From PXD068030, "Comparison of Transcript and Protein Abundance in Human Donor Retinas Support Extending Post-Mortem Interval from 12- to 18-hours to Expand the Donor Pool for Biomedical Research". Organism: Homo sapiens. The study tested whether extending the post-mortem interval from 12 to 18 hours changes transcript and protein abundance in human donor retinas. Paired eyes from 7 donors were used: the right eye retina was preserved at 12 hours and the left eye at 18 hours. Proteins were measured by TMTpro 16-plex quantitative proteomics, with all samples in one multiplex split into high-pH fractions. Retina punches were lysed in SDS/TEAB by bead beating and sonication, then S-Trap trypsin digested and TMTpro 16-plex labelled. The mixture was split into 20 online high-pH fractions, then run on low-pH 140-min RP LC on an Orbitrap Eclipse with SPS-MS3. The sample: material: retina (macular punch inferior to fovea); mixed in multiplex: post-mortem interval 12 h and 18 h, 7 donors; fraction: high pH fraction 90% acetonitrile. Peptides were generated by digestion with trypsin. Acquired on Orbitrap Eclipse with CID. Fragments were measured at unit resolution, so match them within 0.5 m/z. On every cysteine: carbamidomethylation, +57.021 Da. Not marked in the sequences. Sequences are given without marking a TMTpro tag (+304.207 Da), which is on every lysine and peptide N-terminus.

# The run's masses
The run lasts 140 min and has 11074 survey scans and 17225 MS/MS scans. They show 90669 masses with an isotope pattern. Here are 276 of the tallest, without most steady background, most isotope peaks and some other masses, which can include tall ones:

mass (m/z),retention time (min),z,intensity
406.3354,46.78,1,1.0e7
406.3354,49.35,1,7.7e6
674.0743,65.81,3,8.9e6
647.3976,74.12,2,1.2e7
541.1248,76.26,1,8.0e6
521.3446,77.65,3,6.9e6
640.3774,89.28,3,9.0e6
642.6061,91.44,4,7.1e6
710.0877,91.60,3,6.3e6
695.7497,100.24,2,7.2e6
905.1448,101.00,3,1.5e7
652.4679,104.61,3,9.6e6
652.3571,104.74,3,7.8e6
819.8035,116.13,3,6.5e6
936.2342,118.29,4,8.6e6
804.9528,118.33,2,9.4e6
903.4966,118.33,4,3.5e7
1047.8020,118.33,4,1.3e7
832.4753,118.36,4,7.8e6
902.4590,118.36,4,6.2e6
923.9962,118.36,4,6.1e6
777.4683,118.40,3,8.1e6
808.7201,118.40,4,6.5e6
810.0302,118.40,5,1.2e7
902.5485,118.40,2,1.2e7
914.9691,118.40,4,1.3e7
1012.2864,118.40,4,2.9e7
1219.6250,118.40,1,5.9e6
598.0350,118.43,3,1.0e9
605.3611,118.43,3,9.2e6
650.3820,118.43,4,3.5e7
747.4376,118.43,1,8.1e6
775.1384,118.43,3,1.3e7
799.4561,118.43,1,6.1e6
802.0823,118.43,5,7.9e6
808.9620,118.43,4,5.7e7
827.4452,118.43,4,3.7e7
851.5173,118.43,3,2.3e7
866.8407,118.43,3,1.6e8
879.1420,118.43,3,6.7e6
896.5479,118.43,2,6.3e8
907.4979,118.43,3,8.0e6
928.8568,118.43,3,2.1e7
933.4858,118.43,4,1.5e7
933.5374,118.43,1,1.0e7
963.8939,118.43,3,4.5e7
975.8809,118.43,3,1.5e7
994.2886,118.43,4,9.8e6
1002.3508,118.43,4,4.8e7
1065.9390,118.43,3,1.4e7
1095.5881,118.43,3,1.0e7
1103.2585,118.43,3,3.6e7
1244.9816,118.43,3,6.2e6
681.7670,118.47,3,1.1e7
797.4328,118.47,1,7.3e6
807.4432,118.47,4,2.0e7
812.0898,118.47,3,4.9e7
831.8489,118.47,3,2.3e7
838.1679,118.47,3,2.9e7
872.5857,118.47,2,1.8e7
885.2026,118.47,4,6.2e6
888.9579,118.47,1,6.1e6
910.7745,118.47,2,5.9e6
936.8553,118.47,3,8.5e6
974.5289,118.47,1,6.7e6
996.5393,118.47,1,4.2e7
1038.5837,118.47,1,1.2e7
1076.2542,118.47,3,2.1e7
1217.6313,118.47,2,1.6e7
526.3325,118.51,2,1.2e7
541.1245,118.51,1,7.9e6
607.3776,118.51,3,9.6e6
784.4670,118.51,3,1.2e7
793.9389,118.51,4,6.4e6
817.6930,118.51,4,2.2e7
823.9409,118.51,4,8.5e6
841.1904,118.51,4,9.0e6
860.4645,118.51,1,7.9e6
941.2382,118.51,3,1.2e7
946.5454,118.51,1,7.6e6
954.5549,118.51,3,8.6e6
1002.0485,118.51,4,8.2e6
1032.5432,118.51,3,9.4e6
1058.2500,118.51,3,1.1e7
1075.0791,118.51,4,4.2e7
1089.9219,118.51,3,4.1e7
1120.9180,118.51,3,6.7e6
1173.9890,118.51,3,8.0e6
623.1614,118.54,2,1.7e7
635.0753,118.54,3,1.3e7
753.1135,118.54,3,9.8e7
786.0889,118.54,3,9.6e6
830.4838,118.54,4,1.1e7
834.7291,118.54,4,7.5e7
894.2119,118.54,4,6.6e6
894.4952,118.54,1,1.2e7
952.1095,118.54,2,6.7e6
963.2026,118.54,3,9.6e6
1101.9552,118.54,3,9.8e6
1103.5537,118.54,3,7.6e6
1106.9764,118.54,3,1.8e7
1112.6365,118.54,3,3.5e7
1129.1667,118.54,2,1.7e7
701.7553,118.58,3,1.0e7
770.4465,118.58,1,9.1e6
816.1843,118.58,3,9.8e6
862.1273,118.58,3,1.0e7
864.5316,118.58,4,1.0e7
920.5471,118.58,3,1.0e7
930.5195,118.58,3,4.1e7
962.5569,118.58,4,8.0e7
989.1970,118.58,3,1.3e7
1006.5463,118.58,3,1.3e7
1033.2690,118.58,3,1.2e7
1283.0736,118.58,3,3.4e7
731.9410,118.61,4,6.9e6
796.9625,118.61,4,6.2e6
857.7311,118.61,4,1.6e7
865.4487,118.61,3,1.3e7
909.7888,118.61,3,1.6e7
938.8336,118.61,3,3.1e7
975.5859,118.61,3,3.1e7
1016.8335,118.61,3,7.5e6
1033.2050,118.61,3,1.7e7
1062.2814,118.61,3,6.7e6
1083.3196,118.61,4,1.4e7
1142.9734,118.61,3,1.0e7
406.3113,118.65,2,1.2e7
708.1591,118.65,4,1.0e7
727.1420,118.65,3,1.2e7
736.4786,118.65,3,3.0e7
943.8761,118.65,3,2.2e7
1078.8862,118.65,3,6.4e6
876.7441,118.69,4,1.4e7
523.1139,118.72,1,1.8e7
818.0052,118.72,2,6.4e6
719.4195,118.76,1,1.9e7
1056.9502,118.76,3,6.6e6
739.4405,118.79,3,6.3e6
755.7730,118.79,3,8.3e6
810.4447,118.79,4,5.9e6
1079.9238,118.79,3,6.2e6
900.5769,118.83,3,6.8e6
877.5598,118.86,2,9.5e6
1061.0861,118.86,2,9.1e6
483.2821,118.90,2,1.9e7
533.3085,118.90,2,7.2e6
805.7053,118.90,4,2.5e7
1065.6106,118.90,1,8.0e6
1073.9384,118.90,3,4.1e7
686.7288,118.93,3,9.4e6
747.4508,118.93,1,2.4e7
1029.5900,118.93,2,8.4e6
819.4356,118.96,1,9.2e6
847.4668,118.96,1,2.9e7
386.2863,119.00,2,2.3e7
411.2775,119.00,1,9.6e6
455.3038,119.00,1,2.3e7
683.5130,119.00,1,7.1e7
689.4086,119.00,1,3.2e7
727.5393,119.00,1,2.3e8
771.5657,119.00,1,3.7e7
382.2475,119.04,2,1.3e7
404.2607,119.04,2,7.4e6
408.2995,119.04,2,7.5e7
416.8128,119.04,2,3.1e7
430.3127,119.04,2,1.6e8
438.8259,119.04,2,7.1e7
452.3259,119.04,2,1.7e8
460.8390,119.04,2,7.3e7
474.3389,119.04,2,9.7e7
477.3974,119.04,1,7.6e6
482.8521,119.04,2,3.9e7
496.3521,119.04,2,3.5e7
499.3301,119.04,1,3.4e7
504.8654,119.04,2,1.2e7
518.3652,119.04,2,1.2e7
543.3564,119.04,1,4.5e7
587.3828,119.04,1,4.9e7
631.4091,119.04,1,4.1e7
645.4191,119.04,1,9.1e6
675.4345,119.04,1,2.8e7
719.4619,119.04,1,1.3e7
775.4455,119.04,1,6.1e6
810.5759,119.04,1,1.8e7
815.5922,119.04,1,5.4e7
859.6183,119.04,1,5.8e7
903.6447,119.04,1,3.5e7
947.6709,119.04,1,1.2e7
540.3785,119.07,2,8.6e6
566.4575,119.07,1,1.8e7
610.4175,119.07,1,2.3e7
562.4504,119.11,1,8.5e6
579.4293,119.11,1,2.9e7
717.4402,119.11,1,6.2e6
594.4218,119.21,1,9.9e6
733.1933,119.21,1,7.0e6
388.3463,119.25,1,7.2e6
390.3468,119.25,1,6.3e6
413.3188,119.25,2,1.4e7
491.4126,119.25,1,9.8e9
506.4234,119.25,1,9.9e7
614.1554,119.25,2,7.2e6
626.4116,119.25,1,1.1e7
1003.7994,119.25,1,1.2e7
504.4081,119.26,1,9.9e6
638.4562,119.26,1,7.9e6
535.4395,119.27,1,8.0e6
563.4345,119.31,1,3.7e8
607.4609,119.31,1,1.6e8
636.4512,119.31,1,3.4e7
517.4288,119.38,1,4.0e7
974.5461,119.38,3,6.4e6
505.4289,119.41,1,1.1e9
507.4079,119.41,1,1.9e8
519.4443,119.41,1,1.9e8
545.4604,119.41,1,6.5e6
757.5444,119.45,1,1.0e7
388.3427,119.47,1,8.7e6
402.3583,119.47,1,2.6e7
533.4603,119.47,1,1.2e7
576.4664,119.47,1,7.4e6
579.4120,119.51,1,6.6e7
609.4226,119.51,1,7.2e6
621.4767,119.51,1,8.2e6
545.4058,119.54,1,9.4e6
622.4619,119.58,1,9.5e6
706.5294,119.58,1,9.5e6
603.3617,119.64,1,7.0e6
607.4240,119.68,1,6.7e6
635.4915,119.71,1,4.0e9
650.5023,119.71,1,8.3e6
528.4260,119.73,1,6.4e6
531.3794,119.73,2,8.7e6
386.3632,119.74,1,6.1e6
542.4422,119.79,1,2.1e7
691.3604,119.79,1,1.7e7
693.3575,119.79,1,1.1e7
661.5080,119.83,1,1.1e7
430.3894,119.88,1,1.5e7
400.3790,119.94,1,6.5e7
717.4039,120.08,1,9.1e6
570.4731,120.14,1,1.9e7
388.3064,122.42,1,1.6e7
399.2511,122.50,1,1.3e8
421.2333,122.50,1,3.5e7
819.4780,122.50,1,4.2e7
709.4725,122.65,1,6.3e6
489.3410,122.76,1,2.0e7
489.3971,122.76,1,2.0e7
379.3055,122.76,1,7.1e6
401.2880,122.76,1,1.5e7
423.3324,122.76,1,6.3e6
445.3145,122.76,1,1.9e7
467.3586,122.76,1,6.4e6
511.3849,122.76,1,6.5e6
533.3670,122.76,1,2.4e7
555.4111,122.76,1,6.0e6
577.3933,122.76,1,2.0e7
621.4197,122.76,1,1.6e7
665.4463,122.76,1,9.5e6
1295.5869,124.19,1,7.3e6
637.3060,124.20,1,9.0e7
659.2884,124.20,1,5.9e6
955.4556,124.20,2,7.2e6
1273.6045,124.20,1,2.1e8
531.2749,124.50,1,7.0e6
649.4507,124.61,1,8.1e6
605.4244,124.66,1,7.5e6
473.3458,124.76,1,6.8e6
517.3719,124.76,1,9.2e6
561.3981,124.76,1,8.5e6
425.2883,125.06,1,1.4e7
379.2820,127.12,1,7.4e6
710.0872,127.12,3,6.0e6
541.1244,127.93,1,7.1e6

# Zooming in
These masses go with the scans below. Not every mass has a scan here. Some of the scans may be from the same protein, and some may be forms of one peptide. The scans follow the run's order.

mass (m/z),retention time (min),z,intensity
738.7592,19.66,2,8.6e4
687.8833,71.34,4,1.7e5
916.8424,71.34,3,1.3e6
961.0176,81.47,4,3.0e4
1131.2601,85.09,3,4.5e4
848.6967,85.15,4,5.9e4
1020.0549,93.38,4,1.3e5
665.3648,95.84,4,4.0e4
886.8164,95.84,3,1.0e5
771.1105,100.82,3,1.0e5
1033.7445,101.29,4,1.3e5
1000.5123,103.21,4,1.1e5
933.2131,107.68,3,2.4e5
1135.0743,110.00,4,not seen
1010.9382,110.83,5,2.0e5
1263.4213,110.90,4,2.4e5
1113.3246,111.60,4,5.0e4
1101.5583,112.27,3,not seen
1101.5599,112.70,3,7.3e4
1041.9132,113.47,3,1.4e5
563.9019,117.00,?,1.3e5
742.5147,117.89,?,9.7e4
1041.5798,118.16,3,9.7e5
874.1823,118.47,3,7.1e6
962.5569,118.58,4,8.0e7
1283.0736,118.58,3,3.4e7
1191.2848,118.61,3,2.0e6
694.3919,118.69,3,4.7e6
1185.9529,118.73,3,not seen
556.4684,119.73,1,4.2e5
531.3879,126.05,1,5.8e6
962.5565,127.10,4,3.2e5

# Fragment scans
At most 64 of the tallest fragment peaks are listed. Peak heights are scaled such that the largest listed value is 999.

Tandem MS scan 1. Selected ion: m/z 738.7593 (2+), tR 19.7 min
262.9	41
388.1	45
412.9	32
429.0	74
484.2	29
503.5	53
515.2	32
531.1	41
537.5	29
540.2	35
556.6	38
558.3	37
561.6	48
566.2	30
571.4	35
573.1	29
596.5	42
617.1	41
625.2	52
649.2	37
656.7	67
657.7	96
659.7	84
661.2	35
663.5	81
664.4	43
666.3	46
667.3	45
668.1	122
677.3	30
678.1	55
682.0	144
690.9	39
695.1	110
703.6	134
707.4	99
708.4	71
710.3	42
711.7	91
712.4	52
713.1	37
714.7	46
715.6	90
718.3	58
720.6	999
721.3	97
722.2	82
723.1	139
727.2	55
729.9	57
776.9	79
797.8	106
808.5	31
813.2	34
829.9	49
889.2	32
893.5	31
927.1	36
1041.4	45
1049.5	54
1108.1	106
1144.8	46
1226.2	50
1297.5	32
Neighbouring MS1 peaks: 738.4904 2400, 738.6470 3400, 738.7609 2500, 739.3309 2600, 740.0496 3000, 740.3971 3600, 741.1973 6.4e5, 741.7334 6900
Proposed sequence: unassigned

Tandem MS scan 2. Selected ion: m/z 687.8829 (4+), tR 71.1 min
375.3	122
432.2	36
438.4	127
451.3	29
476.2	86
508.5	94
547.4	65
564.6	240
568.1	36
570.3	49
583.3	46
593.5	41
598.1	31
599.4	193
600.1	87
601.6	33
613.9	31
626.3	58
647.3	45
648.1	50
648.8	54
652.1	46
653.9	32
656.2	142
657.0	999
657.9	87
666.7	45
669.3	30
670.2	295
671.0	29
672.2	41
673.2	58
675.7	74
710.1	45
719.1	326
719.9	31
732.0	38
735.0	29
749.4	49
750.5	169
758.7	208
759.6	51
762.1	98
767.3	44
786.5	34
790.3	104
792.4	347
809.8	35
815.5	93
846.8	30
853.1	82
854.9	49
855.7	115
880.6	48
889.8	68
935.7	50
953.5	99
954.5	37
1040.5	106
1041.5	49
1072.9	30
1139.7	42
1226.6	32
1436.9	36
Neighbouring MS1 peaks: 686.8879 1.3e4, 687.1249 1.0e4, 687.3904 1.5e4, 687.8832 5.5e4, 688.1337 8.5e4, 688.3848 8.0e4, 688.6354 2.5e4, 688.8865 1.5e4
Proposed sequence: YDPSLKPLSVSYDQATSLR - almost certain
Protein: Carbonic anhydrase 2 (CA2, P00918)
Peak labels:
375.3	y3
476.2	y4
547.4	y5
570.3	y10^2
583.3	b2
613.9	y11^2
657.0	b6^2
670.2	y12^2
719.1	y13^2
749.4	b4-H2O
762.1	b8^2
790.3	y7
880.6	b5
953.5	y8
954.5	y8+i
1040.5	y9
1041.5	y9+i
1139.7	y10
1226.6	y11

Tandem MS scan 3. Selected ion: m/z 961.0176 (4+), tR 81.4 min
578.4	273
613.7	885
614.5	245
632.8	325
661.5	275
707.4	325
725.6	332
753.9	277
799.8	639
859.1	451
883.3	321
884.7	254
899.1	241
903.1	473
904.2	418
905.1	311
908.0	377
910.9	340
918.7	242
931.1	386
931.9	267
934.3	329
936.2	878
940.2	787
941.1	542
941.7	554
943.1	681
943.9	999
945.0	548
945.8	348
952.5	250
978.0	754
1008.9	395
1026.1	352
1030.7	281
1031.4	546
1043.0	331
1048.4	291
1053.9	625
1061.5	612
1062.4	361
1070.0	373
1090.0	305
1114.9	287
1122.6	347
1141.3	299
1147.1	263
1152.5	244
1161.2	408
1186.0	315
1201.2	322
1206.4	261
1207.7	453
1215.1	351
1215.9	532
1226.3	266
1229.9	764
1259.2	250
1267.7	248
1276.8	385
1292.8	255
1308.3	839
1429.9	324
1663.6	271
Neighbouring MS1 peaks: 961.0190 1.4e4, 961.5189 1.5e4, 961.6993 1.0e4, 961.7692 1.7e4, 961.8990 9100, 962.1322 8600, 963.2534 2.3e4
Proposed sequence: none found

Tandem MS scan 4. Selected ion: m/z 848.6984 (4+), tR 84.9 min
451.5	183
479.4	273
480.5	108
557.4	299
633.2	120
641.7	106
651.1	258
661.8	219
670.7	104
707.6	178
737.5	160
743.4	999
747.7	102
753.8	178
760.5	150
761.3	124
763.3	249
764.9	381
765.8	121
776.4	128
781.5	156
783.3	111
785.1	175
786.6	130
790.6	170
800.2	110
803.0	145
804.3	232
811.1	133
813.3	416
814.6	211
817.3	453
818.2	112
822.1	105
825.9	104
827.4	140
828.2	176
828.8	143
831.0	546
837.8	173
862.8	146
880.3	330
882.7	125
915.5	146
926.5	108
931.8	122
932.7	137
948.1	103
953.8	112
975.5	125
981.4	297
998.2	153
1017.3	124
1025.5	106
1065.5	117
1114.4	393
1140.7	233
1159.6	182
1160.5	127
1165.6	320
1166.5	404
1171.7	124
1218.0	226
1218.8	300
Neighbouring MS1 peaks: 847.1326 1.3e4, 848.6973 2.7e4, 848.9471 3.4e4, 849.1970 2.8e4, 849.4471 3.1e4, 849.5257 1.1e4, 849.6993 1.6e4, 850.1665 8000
Proposed sequence: LNFNGEGEPEELMVDNWRPAQPLK - almost certain
Protein: Carbonic anhydrase 2 (CA2, P00918)
Peak labels:
451.5	y1
743.4	y16^3
764.9	y10^2
817.3	b12^2
880.3	y12^2
932.7	b14^2
1114.4	y16^2
1165.6	b8

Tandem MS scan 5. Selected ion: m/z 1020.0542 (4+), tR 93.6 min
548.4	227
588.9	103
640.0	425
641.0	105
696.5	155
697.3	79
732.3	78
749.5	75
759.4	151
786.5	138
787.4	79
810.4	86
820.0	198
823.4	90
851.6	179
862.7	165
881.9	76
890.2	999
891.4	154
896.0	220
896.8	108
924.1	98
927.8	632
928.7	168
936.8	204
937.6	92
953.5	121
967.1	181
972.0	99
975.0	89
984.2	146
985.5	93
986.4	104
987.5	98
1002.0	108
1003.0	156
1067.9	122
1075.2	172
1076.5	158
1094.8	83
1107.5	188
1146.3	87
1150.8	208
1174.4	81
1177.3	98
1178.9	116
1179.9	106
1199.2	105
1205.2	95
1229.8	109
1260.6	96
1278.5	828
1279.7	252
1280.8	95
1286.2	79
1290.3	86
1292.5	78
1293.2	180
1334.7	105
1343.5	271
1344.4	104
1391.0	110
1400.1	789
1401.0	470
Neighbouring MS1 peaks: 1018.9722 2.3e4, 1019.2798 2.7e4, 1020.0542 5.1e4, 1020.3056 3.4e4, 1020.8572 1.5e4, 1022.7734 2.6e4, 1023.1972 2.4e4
Proposed sequence: YNILPEKEEFPFALGVQTLPQTCDEPK isolated at M+1 - about even; else YN(+0.98)ILPEKEEFPFALGVQTLPQTCDEPK - less likely
A deamidated peptide is hard to tell from a heavier isotope of the unmodified one.
Protein: Alpha-2-macroglobulin (A2M, P01023), if the peptide is right
Peak labels for the leading candidate:
548.4	y2
640.0	y8^2
696.5	y9^2
1150.8	b14^2
1278.5	y8
1279.7	y8+i
1292.5	b17^2
1343.5	b18^2
1400.1	b19^2

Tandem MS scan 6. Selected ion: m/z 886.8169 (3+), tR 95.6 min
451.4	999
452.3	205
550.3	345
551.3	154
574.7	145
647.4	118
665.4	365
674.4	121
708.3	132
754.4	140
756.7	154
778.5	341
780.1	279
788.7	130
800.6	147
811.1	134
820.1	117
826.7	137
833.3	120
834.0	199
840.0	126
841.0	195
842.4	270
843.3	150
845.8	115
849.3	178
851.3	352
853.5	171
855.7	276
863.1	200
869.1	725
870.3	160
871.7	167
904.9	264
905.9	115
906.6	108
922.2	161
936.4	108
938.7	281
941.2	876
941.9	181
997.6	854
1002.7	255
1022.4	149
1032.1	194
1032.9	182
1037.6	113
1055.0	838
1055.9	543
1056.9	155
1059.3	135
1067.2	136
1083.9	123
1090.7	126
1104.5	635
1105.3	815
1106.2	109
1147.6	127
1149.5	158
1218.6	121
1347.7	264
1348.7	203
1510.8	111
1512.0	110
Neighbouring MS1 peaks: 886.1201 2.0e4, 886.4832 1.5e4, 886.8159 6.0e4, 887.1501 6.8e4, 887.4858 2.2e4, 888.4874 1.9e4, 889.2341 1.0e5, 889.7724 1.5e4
Proposed sequence: DVMQQQLAEYQELLDVK - almost certain
Protein: Lamin-B2 (LMNB2, Q03252)
Peak labels:
451.4	y1
452.3	y1+i
550.3	y2
551.3	y2+i
647.4	y8-H2O^2 or y3-H2O
665.4	y3
674.4	b9^2
756.7	y10^2
778.5	y4
811.1	b11-H2O^2
820.1	b11^2
941.2	y13^2 or b13^2
997.6	b14^2
1055.0	b15^2
1104.5	b16^2
1147.6	b7
1347.7	b9
1348.7	b9+i
1510.8	b10
1512.0	b10+i

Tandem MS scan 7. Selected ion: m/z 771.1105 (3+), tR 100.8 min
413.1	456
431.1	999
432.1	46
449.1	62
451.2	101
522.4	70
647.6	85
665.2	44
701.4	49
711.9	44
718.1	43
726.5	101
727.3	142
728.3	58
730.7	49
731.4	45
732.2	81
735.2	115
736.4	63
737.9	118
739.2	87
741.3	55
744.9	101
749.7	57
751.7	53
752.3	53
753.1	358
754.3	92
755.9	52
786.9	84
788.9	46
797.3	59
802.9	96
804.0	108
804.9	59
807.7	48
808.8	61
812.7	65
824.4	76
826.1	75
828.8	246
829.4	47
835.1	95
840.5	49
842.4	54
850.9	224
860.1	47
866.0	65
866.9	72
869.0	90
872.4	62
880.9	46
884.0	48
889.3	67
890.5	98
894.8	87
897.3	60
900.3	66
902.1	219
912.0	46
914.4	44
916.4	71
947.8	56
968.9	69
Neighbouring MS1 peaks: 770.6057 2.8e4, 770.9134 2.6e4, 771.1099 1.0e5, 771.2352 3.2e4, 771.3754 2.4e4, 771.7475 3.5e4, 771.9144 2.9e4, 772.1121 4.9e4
Proposed sequence: not identified

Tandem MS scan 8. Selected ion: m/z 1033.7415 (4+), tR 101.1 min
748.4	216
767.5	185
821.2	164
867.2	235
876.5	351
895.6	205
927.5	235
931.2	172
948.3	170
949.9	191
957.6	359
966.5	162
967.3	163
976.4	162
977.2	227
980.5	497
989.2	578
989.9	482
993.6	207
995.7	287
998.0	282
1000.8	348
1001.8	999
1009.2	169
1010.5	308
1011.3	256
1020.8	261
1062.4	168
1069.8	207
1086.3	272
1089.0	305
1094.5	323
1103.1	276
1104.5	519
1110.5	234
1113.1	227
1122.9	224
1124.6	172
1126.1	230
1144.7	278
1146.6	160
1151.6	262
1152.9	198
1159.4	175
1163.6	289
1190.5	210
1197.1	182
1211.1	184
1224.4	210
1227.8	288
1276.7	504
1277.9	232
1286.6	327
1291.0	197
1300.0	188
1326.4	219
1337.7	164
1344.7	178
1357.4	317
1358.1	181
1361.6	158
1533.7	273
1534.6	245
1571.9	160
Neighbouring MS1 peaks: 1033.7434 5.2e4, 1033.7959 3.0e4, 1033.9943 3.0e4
Proposed sequence: EGSGIGAIDSNLDWSHNFTN(+0.98)MLGYTDHQFTELTR - less likely; else EGSGIGAIDSNLDWSHN(+0.98)FTNMLGYTDHQFTELTR - less likely
The site of the modification is ambiguous.
Protein: Citrate synthase, mitochondrial (CS, O75390), if the peptide is right
Peak labels for the leading candidate:
748.4	b5
876.5	b7
1103.1	b18^2
1104.5	b9
1146.6	y9
1163.6	y19^2 or a10
1211.1	b20^2
1276.7	b21^2
1286.6	b32^3
1300.0	y21^2
1357.4	y22^2
1361.6	b23^2
1533.7	b13
1534.6	b13+i

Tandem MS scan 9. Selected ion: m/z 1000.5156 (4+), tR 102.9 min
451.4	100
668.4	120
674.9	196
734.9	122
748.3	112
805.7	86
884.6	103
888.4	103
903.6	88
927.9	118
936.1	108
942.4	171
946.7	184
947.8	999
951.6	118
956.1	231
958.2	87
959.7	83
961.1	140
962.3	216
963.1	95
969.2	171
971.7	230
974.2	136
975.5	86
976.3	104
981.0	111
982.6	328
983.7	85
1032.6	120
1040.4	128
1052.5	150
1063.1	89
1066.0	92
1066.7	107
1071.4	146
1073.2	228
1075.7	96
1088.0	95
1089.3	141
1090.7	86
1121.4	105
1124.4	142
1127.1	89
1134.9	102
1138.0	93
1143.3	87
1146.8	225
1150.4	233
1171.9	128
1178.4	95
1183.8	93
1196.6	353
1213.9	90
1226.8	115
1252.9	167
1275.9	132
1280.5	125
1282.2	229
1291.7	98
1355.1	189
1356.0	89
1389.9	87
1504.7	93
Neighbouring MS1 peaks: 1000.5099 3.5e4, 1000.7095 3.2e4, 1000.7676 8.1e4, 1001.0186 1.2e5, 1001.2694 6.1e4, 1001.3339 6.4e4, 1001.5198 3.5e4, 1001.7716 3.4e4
Proposed sequence: GQPFGAAVSTAGEVVFQTGM(+15.99)VGYPEALTDPSYK - highly likely
Protein: Multifunctional protein CAD (CAD, P27708)
Peak labels:
451.4	y1
976.3	b17^2
1032.6	b8
1089.3	y17^2
1178.4	b21^2
1291.7	b11
1355.1	y22^2

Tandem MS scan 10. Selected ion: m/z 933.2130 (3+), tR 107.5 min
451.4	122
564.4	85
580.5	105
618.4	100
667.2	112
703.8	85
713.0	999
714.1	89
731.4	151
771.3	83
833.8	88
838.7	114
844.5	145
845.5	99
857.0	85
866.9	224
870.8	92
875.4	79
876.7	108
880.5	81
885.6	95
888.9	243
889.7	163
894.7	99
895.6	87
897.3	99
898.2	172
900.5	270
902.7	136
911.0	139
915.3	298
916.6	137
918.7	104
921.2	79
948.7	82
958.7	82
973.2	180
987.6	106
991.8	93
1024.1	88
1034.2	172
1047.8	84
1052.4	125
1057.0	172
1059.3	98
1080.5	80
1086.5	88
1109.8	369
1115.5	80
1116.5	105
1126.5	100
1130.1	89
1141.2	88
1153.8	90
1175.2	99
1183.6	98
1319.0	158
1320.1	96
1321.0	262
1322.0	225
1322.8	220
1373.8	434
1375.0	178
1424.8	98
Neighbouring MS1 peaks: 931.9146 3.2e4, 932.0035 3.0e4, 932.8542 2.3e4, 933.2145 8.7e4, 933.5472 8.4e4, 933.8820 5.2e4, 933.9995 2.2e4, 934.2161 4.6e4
Proposed sequence: ELAILLGMLDPAEKDEK - almost certain
Protein: Peroxiredoxin-6 (PRDX6, P30041)
Peak labels:
451.4	y1
564.4	y4^2 or b8-H2O^2
580.5	y2
618.4	b3
713.0	y7^2
731.4	b4
844.5	b5
845.5	b5+i
921.2	y11^2
1034.2	y13^2
1052.4	b14^2
1109.8	b15^2
1126.5	y15^2
1373.8	b10
1375.0	b10+i
1424.8	y7

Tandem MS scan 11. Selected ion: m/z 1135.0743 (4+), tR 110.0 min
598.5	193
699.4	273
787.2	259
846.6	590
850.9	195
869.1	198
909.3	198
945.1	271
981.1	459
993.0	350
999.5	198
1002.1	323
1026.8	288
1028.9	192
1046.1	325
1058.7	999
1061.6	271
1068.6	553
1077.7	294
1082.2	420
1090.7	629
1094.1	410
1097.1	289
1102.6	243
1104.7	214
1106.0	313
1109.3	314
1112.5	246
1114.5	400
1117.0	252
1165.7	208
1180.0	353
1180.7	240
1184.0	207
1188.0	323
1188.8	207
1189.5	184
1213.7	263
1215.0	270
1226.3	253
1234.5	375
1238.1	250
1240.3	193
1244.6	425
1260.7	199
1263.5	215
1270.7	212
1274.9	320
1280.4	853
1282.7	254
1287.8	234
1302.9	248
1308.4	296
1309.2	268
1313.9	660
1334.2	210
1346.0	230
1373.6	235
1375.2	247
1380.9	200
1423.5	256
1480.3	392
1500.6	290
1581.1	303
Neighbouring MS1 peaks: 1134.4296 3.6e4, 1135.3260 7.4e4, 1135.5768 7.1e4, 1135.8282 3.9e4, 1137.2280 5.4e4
Proposed sequence: EALKDEYDDLSDLTAAQ(+0.98)QETLSDWESQFTFK - about even; else EALKDEYDDLSDLTAAQQ(+0.98)ETLSDWESQFTFK - less likely; else EALKDEYDDLSDLTAAQQETLSDWESQFTFK isolated at M+1 - less likely
Protein: Membrane-associated progesterone receptor component 1 (PGRMC1, O00264)
Peak labels for the leading candidate:
598.5	y2
699.4	y3
787.2	b8^2
846.6	y4
1002.1	b12^2
1058.7	b13^2
1061.6	y6
1109.3	b14^2
1165.7	b5
1180.0	b16^2
1244.6	b17^2
1373.6	b19^2
1480.3	b21^2
1581.1	b23^2

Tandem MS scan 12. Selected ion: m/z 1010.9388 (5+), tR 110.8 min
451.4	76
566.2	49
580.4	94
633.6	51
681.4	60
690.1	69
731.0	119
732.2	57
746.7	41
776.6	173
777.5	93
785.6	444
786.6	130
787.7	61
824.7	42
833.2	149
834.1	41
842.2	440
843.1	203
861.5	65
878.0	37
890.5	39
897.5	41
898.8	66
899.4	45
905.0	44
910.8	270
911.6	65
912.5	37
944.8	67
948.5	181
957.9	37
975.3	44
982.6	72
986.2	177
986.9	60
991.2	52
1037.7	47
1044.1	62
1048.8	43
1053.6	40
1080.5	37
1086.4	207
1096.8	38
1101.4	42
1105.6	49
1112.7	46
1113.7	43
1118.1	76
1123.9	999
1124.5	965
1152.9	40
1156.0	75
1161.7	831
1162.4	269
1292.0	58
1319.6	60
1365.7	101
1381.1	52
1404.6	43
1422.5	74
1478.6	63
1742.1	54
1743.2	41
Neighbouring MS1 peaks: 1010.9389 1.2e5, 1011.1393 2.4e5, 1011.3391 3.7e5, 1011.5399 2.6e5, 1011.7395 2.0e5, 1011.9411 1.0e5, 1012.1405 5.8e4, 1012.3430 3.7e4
Proposed sequence: SYPGSQLDILIDQGKDDQFLLDGQLLPDNFIAACTEK - highly likely
Protein: S-formylglutathione hydrolase (ESD, P10768)
Peak labels:
451.4	y1
580.4	y2
681.4	y3
776.6	y11-H2O^2
785.6	y11^2
842.2	y12^2
991.2	y15^2
1037.7	b7
1112.7	b15^2
1124.5	a8
1161.7	y18^2
1365.7	b19^2

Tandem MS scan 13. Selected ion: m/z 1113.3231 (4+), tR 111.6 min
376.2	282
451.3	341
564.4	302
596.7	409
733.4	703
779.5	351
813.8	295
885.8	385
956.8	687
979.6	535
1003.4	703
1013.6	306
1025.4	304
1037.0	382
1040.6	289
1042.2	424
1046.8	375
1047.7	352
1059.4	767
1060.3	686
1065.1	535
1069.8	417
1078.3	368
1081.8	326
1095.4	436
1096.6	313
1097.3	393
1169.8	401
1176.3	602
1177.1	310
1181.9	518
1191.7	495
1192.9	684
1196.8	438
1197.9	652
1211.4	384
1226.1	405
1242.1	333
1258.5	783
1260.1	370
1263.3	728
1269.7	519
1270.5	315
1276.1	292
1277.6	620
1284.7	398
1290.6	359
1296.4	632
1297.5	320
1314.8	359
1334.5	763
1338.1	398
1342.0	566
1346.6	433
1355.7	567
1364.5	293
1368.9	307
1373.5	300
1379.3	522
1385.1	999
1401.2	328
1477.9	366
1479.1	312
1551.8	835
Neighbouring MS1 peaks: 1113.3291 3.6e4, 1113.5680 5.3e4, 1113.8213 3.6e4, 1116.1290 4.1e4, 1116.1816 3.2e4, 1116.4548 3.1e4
Proposed sequence: ATQQPFDVSAFN(+0.98)ASYSDSGLFGIYTISQATAAGDVIK - about even; else ATQQPFDVSAFNASYSDSGLFGIYTISQATAAGDVIK isolated at M+1 - less likely; else ATQQPFDVSAFNASYSDSGLFGIYTISQ(+0.98)ATAAGDVIK - less likely
Protein: Cytochrome b-c1 complex subunit 2, mitochondrial (UQCRC2, P22695), if the peptide is right
Peak labels for the leading candidate:
376.2	b1
451.3	y1
564.4	y2
733.4	b4
1191.7	b8
1196.8	b20^2
1260.1	y22^2
1277.6	y10
1364.5	y11
1385.1	y24^2
1477.9	y12 or y26^2

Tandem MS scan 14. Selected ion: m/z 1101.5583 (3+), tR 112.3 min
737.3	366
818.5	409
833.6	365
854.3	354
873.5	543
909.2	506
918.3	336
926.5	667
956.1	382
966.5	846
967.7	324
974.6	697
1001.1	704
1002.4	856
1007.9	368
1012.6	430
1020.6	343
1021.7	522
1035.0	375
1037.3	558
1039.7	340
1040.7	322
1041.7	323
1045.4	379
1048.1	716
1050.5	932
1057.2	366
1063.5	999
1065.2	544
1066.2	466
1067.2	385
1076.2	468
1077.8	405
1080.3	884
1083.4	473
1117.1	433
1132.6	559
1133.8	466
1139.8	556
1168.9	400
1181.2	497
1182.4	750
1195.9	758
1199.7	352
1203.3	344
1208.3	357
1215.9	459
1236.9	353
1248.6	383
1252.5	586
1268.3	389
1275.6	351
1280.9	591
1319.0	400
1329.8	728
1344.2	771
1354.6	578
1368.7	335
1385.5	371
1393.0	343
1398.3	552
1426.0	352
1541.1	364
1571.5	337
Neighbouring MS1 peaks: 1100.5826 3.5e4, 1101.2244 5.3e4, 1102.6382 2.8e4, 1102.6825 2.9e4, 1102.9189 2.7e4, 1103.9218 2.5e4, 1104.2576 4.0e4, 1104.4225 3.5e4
Proposed sequence: ADQELICFSHESIICGITSVAFSLSGR isolated at M+1 - about even
Protein: Guanine nucleotide-binding protein G(I)/G(S)/G(T) subunit beta-3 (GNB3, P16520), if the peptide is right
Peak labels:
737.3	y7
974.6	b6 or b14^2
1139.8	b17^2
1319.0	b21^2
1354.6	y13
1368.7	b9

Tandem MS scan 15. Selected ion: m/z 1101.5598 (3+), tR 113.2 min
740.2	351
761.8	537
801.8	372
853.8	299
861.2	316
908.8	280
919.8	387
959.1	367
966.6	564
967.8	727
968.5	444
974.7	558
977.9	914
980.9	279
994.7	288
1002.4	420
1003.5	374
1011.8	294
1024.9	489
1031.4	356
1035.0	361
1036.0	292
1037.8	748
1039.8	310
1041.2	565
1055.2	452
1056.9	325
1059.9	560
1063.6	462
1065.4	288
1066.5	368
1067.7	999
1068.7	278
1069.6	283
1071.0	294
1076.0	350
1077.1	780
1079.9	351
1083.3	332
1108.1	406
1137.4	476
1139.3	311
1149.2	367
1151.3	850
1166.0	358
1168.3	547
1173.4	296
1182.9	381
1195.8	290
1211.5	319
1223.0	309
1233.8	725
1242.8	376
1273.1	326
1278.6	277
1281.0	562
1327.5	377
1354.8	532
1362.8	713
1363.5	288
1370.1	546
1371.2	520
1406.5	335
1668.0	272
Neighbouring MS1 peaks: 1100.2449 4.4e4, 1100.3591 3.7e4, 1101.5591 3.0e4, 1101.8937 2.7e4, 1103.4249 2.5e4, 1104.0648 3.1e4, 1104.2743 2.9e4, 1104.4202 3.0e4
Proposed sequence: ADQELICFSHESIICGITSVAFSLSGR isolated at M+1 - about even
Protein: Guanine nucleotide-binding protein G(I)/G(S)/G(T) subunit beta-3 (GNB3, P16520), if the peptide is right
Peak labels:
967.8	y18^2
974.7	b6 or b14^2
1024.9	y10
1083.3	b16^2
1233.8	b19^2
1354.8	y13
1406.5	y25^2
1668.0	y16

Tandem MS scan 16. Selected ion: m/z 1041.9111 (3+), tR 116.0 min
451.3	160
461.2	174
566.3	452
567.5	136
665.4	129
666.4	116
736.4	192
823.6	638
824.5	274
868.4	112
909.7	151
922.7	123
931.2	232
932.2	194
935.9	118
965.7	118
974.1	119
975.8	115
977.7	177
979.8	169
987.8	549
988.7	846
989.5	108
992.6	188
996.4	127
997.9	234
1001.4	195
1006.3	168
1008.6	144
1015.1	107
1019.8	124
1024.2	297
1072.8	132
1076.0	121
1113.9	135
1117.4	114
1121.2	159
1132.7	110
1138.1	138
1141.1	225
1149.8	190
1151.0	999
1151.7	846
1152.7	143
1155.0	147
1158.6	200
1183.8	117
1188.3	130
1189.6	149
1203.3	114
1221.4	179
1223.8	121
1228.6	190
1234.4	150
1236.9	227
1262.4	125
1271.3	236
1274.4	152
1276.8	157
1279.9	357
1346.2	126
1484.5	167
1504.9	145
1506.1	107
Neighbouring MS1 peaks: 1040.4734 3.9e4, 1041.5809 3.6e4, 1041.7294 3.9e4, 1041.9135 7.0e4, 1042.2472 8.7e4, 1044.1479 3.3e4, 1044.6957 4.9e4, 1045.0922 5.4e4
Proposed sequence: GVPQIEVTFDIDAN(+0.98)GILNVSAVDK - more likely than not; else GVPQ(+0.98)IEVTFDIDANGILNVSAVDK - less likely
The site of the modification is ambiguous.
Protein: Heat shock cognate 71 kDa protein (HSPA8, P11142)
Peak labels for the leading candidate:
451.3	y1
461.2	b2
566.3	y2
567.5	y2+i
665.4	y3
736.4	y4
823.6	y5
824.5	y5+i
922.7	y6 or b15-H2O^2
987.8	b16^2
1132.7	y8-NH3
1149.8	y8
1151.0	b19^2
1279.9	b22^2

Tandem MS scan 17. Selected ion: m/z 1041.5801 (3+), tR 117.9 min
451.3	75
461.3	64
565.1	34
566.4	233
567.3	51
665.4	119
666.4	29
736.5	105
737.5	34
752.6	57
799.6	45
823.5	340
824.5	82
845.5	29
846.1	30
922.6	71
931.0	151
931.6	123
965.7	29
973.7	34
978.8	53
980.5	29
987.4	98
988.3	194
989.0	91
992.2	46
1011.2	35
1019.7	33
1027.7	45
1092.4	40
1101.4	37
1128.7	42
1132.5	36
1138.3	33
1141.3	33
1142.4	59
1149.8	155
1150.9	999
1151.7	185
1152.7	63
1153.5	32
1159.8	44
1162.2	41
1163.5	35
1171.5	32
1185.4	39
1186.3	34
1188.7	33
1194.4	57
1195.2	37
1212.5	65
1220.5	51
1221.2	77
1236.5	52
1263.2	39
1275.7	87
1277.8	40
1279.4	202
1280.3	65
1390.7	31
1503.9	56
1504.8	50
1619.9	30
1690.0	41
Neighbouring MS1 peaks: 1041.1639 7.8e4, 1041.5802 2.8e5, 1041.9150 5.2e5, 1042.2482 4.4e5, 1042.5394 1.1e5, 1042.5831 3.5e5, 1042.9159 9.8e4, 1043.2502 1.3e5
Proposed sequence: GVPQIEVTFDIDANGILNVSAVDK - almost certain
Protein: Heat shock cognate 71 kDa protein (HSPA8, P11142)
Peak labels:
451.3	y1
461.3	b2
566.4	y2
567.3	y2+i
665.4	y3
666.4	y3+i
736.5	y4
737.5	y4+i
799.6	b5
823.5	y5
824.5	y5+i
845.5	b13^2
922.6	y6
931.0	b15^2
987.4	b16^2
989.0	y16-H2O^2
1027.7	b7
1128.7	b8
1149.8	y8
1150.9	b19^2
1275.7	b9
1279.4	b22^2
1390.7	b10
1503.9	b11
1619.9	y13
1690.0	b13

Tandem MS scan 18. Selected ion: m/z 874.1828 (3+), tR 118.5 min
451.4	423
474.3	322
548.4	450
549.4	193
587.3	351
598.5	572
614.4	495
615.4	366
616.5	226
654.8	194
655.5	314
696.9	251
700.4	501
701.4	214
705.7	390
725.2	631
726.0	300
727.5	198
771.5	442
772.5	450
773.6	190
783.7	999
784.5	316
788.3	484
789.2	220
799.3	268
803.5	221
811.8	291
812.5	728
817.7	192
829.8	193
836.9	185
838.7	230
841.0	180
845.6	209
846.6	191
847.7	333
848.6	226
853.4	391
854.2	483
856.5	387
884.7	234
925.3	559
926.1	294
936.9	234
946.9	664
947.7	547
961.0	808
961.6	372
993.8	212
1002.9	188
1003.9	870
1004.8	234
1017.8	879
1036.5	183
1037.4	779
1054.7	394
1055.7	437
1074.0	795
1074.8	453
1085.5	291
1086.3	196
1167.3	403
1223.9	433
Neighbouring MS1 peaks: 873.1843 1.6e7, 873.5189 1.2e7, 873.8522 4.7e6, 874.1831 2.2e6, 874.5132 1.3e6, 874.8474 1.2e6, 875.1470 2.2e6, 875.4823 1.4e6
Proposed sequence: no confident match

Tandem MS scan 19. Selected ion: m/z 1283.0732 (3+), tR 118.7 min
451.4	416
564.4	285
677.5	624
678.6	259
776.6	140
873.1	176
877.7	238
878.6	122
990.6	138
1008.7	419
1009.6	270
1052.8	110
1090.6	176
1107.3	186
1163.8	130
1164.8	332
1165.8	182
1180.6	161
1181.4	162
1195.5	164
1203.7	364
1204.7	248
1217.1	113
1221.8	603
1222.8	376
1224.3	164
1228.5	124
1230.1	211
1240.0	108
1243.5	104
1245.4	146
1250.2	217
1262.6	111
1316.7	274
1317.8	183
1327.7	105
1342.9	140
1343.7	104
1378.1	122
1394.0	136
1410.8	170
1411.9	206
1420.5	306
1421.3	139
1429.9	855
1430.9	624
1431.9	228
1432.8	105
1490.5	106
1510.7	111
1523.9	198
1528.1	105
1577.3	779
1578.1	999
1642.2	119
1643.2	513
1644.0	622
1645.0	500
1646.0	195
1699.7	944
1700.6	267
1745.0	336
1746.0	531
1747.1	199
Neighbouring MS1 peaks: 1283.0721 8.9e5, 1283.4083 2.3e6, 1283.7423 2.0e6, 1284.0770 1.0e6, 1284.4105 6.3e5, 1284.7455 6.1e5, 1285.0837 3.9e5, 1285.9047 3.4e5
Proposed sequence: SENVQDLLLLDVTPLSLGIETAGGVMTVLIK - almost certain
Protein: Heat shock cognate 71 kDa protein (HSPA8, P11142)
Peak labels:
451.4	y1
564.4	y2
677.5	y3
678.6	y3+i
776.6	y4
873.1	b13^2
877.7	y5
878.6	y5+i
1008.7	y6
1009.6	y6+i
1090.6	b7
1164.8	y8
1165.8	y8+i
1203.7	b8
1221.8	y9
1222.8	y9+i
1316.7	b9
1317.8	b9+i
1394.0	y11
1420.5	b25^2
1429.9	b10
1430.9	b10+i
1644.0	b12
1645.0	b12+i
1745.0	b13

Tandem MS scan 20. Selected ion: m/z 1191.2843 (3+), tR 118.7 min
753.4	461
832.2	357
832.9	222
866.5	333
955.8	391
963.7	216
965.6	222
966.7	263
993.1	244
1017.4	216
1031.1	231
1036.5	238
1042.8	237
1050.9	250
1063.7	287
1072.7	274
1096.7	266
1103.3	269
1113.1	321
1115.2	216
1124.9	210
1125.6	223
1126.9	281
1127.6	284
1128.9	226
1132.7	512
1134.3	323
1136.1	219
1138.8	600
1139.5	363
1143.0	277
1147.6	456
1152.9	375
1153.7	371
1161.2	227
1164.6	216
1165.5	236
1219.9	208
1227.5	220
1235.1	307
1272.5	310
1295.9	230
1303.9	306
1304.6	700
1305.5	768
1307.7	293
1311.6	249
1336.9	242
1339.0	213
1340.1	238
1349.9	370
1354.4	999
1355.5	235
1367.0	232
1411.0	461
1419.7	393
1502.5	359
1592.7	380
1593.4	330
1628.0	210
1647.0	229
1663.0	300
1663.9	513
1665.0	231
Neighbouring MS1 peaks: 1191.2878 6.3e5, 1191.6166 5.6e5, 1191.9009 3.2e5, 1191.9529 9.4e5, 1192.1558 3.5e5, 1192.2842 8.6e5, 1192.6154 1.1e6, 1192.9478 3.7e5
Proposed sequence: M(+15.99)TQIMFETFNVPAMYVAIQAVLSLYASGR - about even; else MTQIM(+15.99)FETFNVPAMYVAIQAVLSLYASGR - less likely
The site of the modification is ambiguous.
Protein: Actin, aortic smooth muscle (ACTA2, P62736) (or a close relative)
Peak labels for the leading candidate:
753.4	y7
866.5	y8
955.8	y18^2
965.6	y9
1036.5	y10
1072.7	b6
1136.1	y21^2
1164.6	y11
1304.6	b20^2
1663.0	b11

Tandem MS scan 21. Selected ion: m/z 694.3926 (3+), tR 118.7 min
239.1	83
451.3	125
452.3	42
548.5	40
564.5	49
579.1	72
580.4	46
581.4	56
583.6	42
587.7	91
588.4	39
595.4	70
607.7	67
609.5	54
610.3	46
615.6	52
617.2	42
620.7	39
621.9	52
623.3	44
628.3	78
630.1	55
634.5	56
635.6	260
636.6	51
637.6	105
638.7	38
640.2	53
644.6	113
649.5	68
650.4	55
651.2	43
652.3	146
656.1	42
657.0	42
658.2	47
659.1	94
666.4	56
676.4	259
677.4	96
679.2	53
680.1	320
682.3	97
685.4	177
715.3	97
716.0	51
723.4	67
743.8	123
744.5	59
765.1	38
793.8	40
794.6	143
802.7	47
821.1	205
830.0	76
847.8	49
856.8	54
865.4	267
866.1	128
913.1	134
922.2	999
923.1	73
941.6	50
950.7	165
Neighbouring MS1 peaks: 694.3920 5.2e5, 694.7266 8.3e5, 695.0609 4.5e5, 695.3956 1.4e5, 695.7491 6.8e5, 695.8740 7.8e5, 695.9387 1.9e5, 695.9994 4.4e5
Proposed sequence: VEWIAAVTIAAGTAAIGY - highly likely
Protein: CDGSH iron-sulfur domain-containing protein 1 (CISD1, Q9NZ45)
Peak labels:
239.1	y2
595.4	y6
635.6	b9-H2O^2
644.6	b9^2
652.3	y7
680.1	b10^2
715.3	b11^2
723.4	y8
743.8	b12^2
794.6	b13^2 or y9
821.1	b14-H2O^2
865.4	b15^2
913.1	b16-H2O^2
922.2	b16^2
950.7	b17^2

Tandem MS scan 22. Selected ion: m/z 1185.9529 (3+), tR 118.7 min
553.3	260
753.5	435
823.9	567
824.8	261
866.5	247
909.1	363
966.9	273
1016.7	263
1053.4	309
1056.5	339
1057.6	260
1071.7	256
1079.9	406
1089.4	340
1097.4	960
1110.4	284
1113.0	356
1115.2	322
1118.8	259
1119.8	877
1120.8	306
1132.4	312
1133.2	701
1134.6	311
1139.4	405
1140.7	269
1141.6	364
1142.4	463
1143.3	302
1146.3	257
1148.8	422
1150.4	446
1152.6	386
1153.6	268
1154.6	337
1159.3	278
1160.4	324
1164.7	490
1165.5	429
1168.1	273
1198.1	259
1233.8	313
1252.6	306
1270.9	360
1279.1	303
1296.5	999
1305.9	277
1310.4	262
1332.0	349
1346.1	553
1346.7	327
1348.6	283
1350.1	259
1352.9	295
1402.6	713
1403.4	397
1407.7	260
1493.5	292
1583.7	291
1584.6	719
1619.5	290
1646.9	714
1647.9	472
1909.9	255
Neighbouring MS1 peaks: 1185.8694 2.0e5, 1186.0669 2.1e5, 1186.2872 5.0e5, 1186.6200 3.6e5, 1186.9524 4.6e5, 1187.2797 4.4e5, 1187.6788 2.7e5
Proposed sequence: MTQIMFETFNVPAMYVAIQAVLSLYASGR - highly likely
Protein: Actin, aortic smooth muscle (ACTA2, P62736) (or a close relative)
Peak labels:
553.3	y5
753.5	y7
866.5	y8
1056.5	b6
1057.6	b6+i
1164.7	y11
1165.5	y11+i
1296.5	b20^2
1346.1	b21^2
1348.6	y13
1402.6	b22^2
1493.5	b24-H2O^2
1583.7	b25^2
1619.5	b26^2
1646.9	b11
1647.9	b11+i
1909.9	y18

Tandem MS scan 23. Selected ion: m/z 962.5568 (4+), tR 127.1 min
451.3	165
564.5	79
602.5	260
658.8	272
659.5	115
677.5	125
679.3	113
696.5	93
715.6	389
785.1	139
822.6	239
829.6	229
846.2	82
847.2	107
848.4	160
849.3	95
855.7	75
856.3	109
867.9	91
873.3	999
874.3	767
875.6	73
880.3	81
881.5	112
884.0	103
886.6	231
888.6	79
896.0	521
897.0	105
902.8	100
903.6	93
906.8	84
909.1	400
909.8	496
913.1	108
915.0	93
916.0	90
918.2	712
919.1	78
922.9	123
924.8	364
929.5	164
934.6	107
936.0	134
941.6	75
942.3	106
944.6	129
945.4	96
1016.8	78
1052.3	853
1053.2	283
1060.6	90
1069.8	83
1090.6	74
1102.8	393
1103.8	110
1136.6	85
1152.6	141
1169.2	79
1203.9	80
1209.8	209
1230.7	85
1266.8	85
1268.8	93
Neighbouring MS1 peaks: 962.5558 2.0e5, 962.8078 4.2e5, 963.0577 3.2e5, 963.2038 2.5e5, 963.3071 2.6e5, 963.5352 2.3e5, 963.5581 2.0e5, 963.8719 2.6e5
Same neutral mass as scan 19, in a different charge state, but 8 min later. Recurring here: that scan's b7, b13^2, y1, y2 and y3.
Proposed sequence: SENVQDLLLLDVTPLSLGIETAGGVMTVLIK - highly likely
Protein: Heat shock cognate 71 kDa protein (HSPA8, P11142)
Peak labels:
451.3	y1
564.5	y2
677.5	y3
715.6	b10^2
847.2	y14^2
873.3	b13^2
1052.3	y18^2
1090.6	b7
1102.8	y19^2
1152.6	y20^2
1209.8	y21^2

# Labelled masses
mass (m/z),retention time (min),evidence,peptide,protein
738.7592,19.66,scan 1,no label,-
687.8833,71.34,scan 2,YDPSLKPLSVSYDQATSLR,CA2
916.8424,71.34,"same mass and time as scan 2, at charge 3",YDPSLKPLSVSYDQATSLR,CA2
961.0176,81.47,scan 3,no label,-
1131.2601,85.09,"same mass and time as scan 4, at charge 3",LNFNGEGEPEELMVDNWRPAQPLK,CA2
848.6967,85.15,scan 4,LNFNGEGEPEELMVDNWRPAQPLK,CA2
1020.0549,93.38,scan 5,YNILPEKEEFPFALGVQTLPQTCDEPK isolated at M+1 (uncertain),"A2M, if the peptide is right"
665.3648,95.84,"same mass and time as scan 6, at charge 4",DVMQQQLAEYQELLDVK,LMNB2
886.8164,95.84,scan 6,DVMQQQLAEYQELLDVK,LMNB2
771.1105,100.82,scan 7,no label,-
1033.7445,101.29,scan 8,EGSGIGAIDSNLDWSHNFTN(+0.98)MLGYTDHQFTELTR (only a guess),"CS, if the peptide is right"
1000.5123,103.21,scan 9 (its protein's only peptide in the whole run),GQPFGAAVSTAGEVVFQTGM(+15.99)VGYPEALTDPSYK,CAD (rests on one peptide)
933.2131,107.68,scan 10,ELAILLGMLDPAEKDEK,PRDX6
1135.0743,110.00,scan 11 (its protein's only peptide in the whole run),EALKDEYDDLSDLTAAQ(+0.98)QETLSDWESQFTFK (modification uncertain),PGRMC1 (rests on one peptide)
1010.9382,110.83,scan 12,SYPGSQLDILIDQGKDDQFLLDGQLLPDNFIAACTEK,ESD
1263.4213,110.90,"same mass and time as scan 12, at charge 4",SYPGSQLDILIDQGKDDQFLLDGQLLPDNFIAACTEK,ESD
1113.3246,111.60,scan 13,ATQQPFDVSAFN(+0.98)ASYSDSGLFGIYTISQATAAGDVIK (only a guess),"UQCRC2, if the peptide is right"
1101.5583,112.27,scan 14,ADQELICFSHESIICGITSVAFSLSGR isolated at M+1 (only a guess),"GNB3, if the peptide is right"
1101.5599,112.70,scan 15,ADQELICFSHESIICGITSVAFSLSGR isolated at M+1 (only a guess),"GNB3, if the peptide is right"
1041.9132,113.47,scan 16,GVPQIEVTFDIDAN(+0.98)GILNVSAVDK (site uncertain),HSPA8
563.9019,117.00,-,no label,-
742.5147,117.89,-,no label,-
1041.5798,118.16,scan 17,GVPQIEVTFDIDANGILNVSAVDK,HSPA8
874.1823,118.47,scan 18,no label,-
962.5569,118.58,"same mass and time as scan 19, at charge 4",SENVQDLLLLDVTPLSLGIETAGGVMTVLIK,HSPA8
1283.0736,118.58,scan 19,SENVQDLLLLDVTPLSLGIETAGGVMTVLIK,HSPA8
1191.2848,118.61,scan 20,M(+15.99)TQIMFETFNVPAMYVAIQAVLSLYASGR (site uncertain),ACTA2 (or a close relative)
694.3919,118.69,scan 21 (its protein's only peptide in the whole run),VEWIAAVTIAAGTAAIGY,CISD1 (rests on one peptide)
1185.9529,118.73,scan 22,MTQIMFETFNVPAMYVAIQAVLSLYASGR,ACTA2 (or a close relative)
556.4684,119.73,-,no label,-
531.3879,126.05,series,"probably an ethoxylated polymer, one of a series with steps of C2H4O",-
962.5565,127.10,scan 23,SENVQDLLLLDVTPLSLGIETAGGVMTVLIK,HSPA8

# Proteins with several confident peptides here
- Scans 2 and 4: 2 peptides of Carbonic anhydrase 2 (CA2, P00918). These scans cover residues 40-58 and 228-251 of its 260 residues.
- Scans 16, 17, 19 and 23: 2 peptides of Heat shock cognate 71 kDa protein (HSPA8, P11142). These scans cover residues 385-415 and 470-493 of its 646 residues.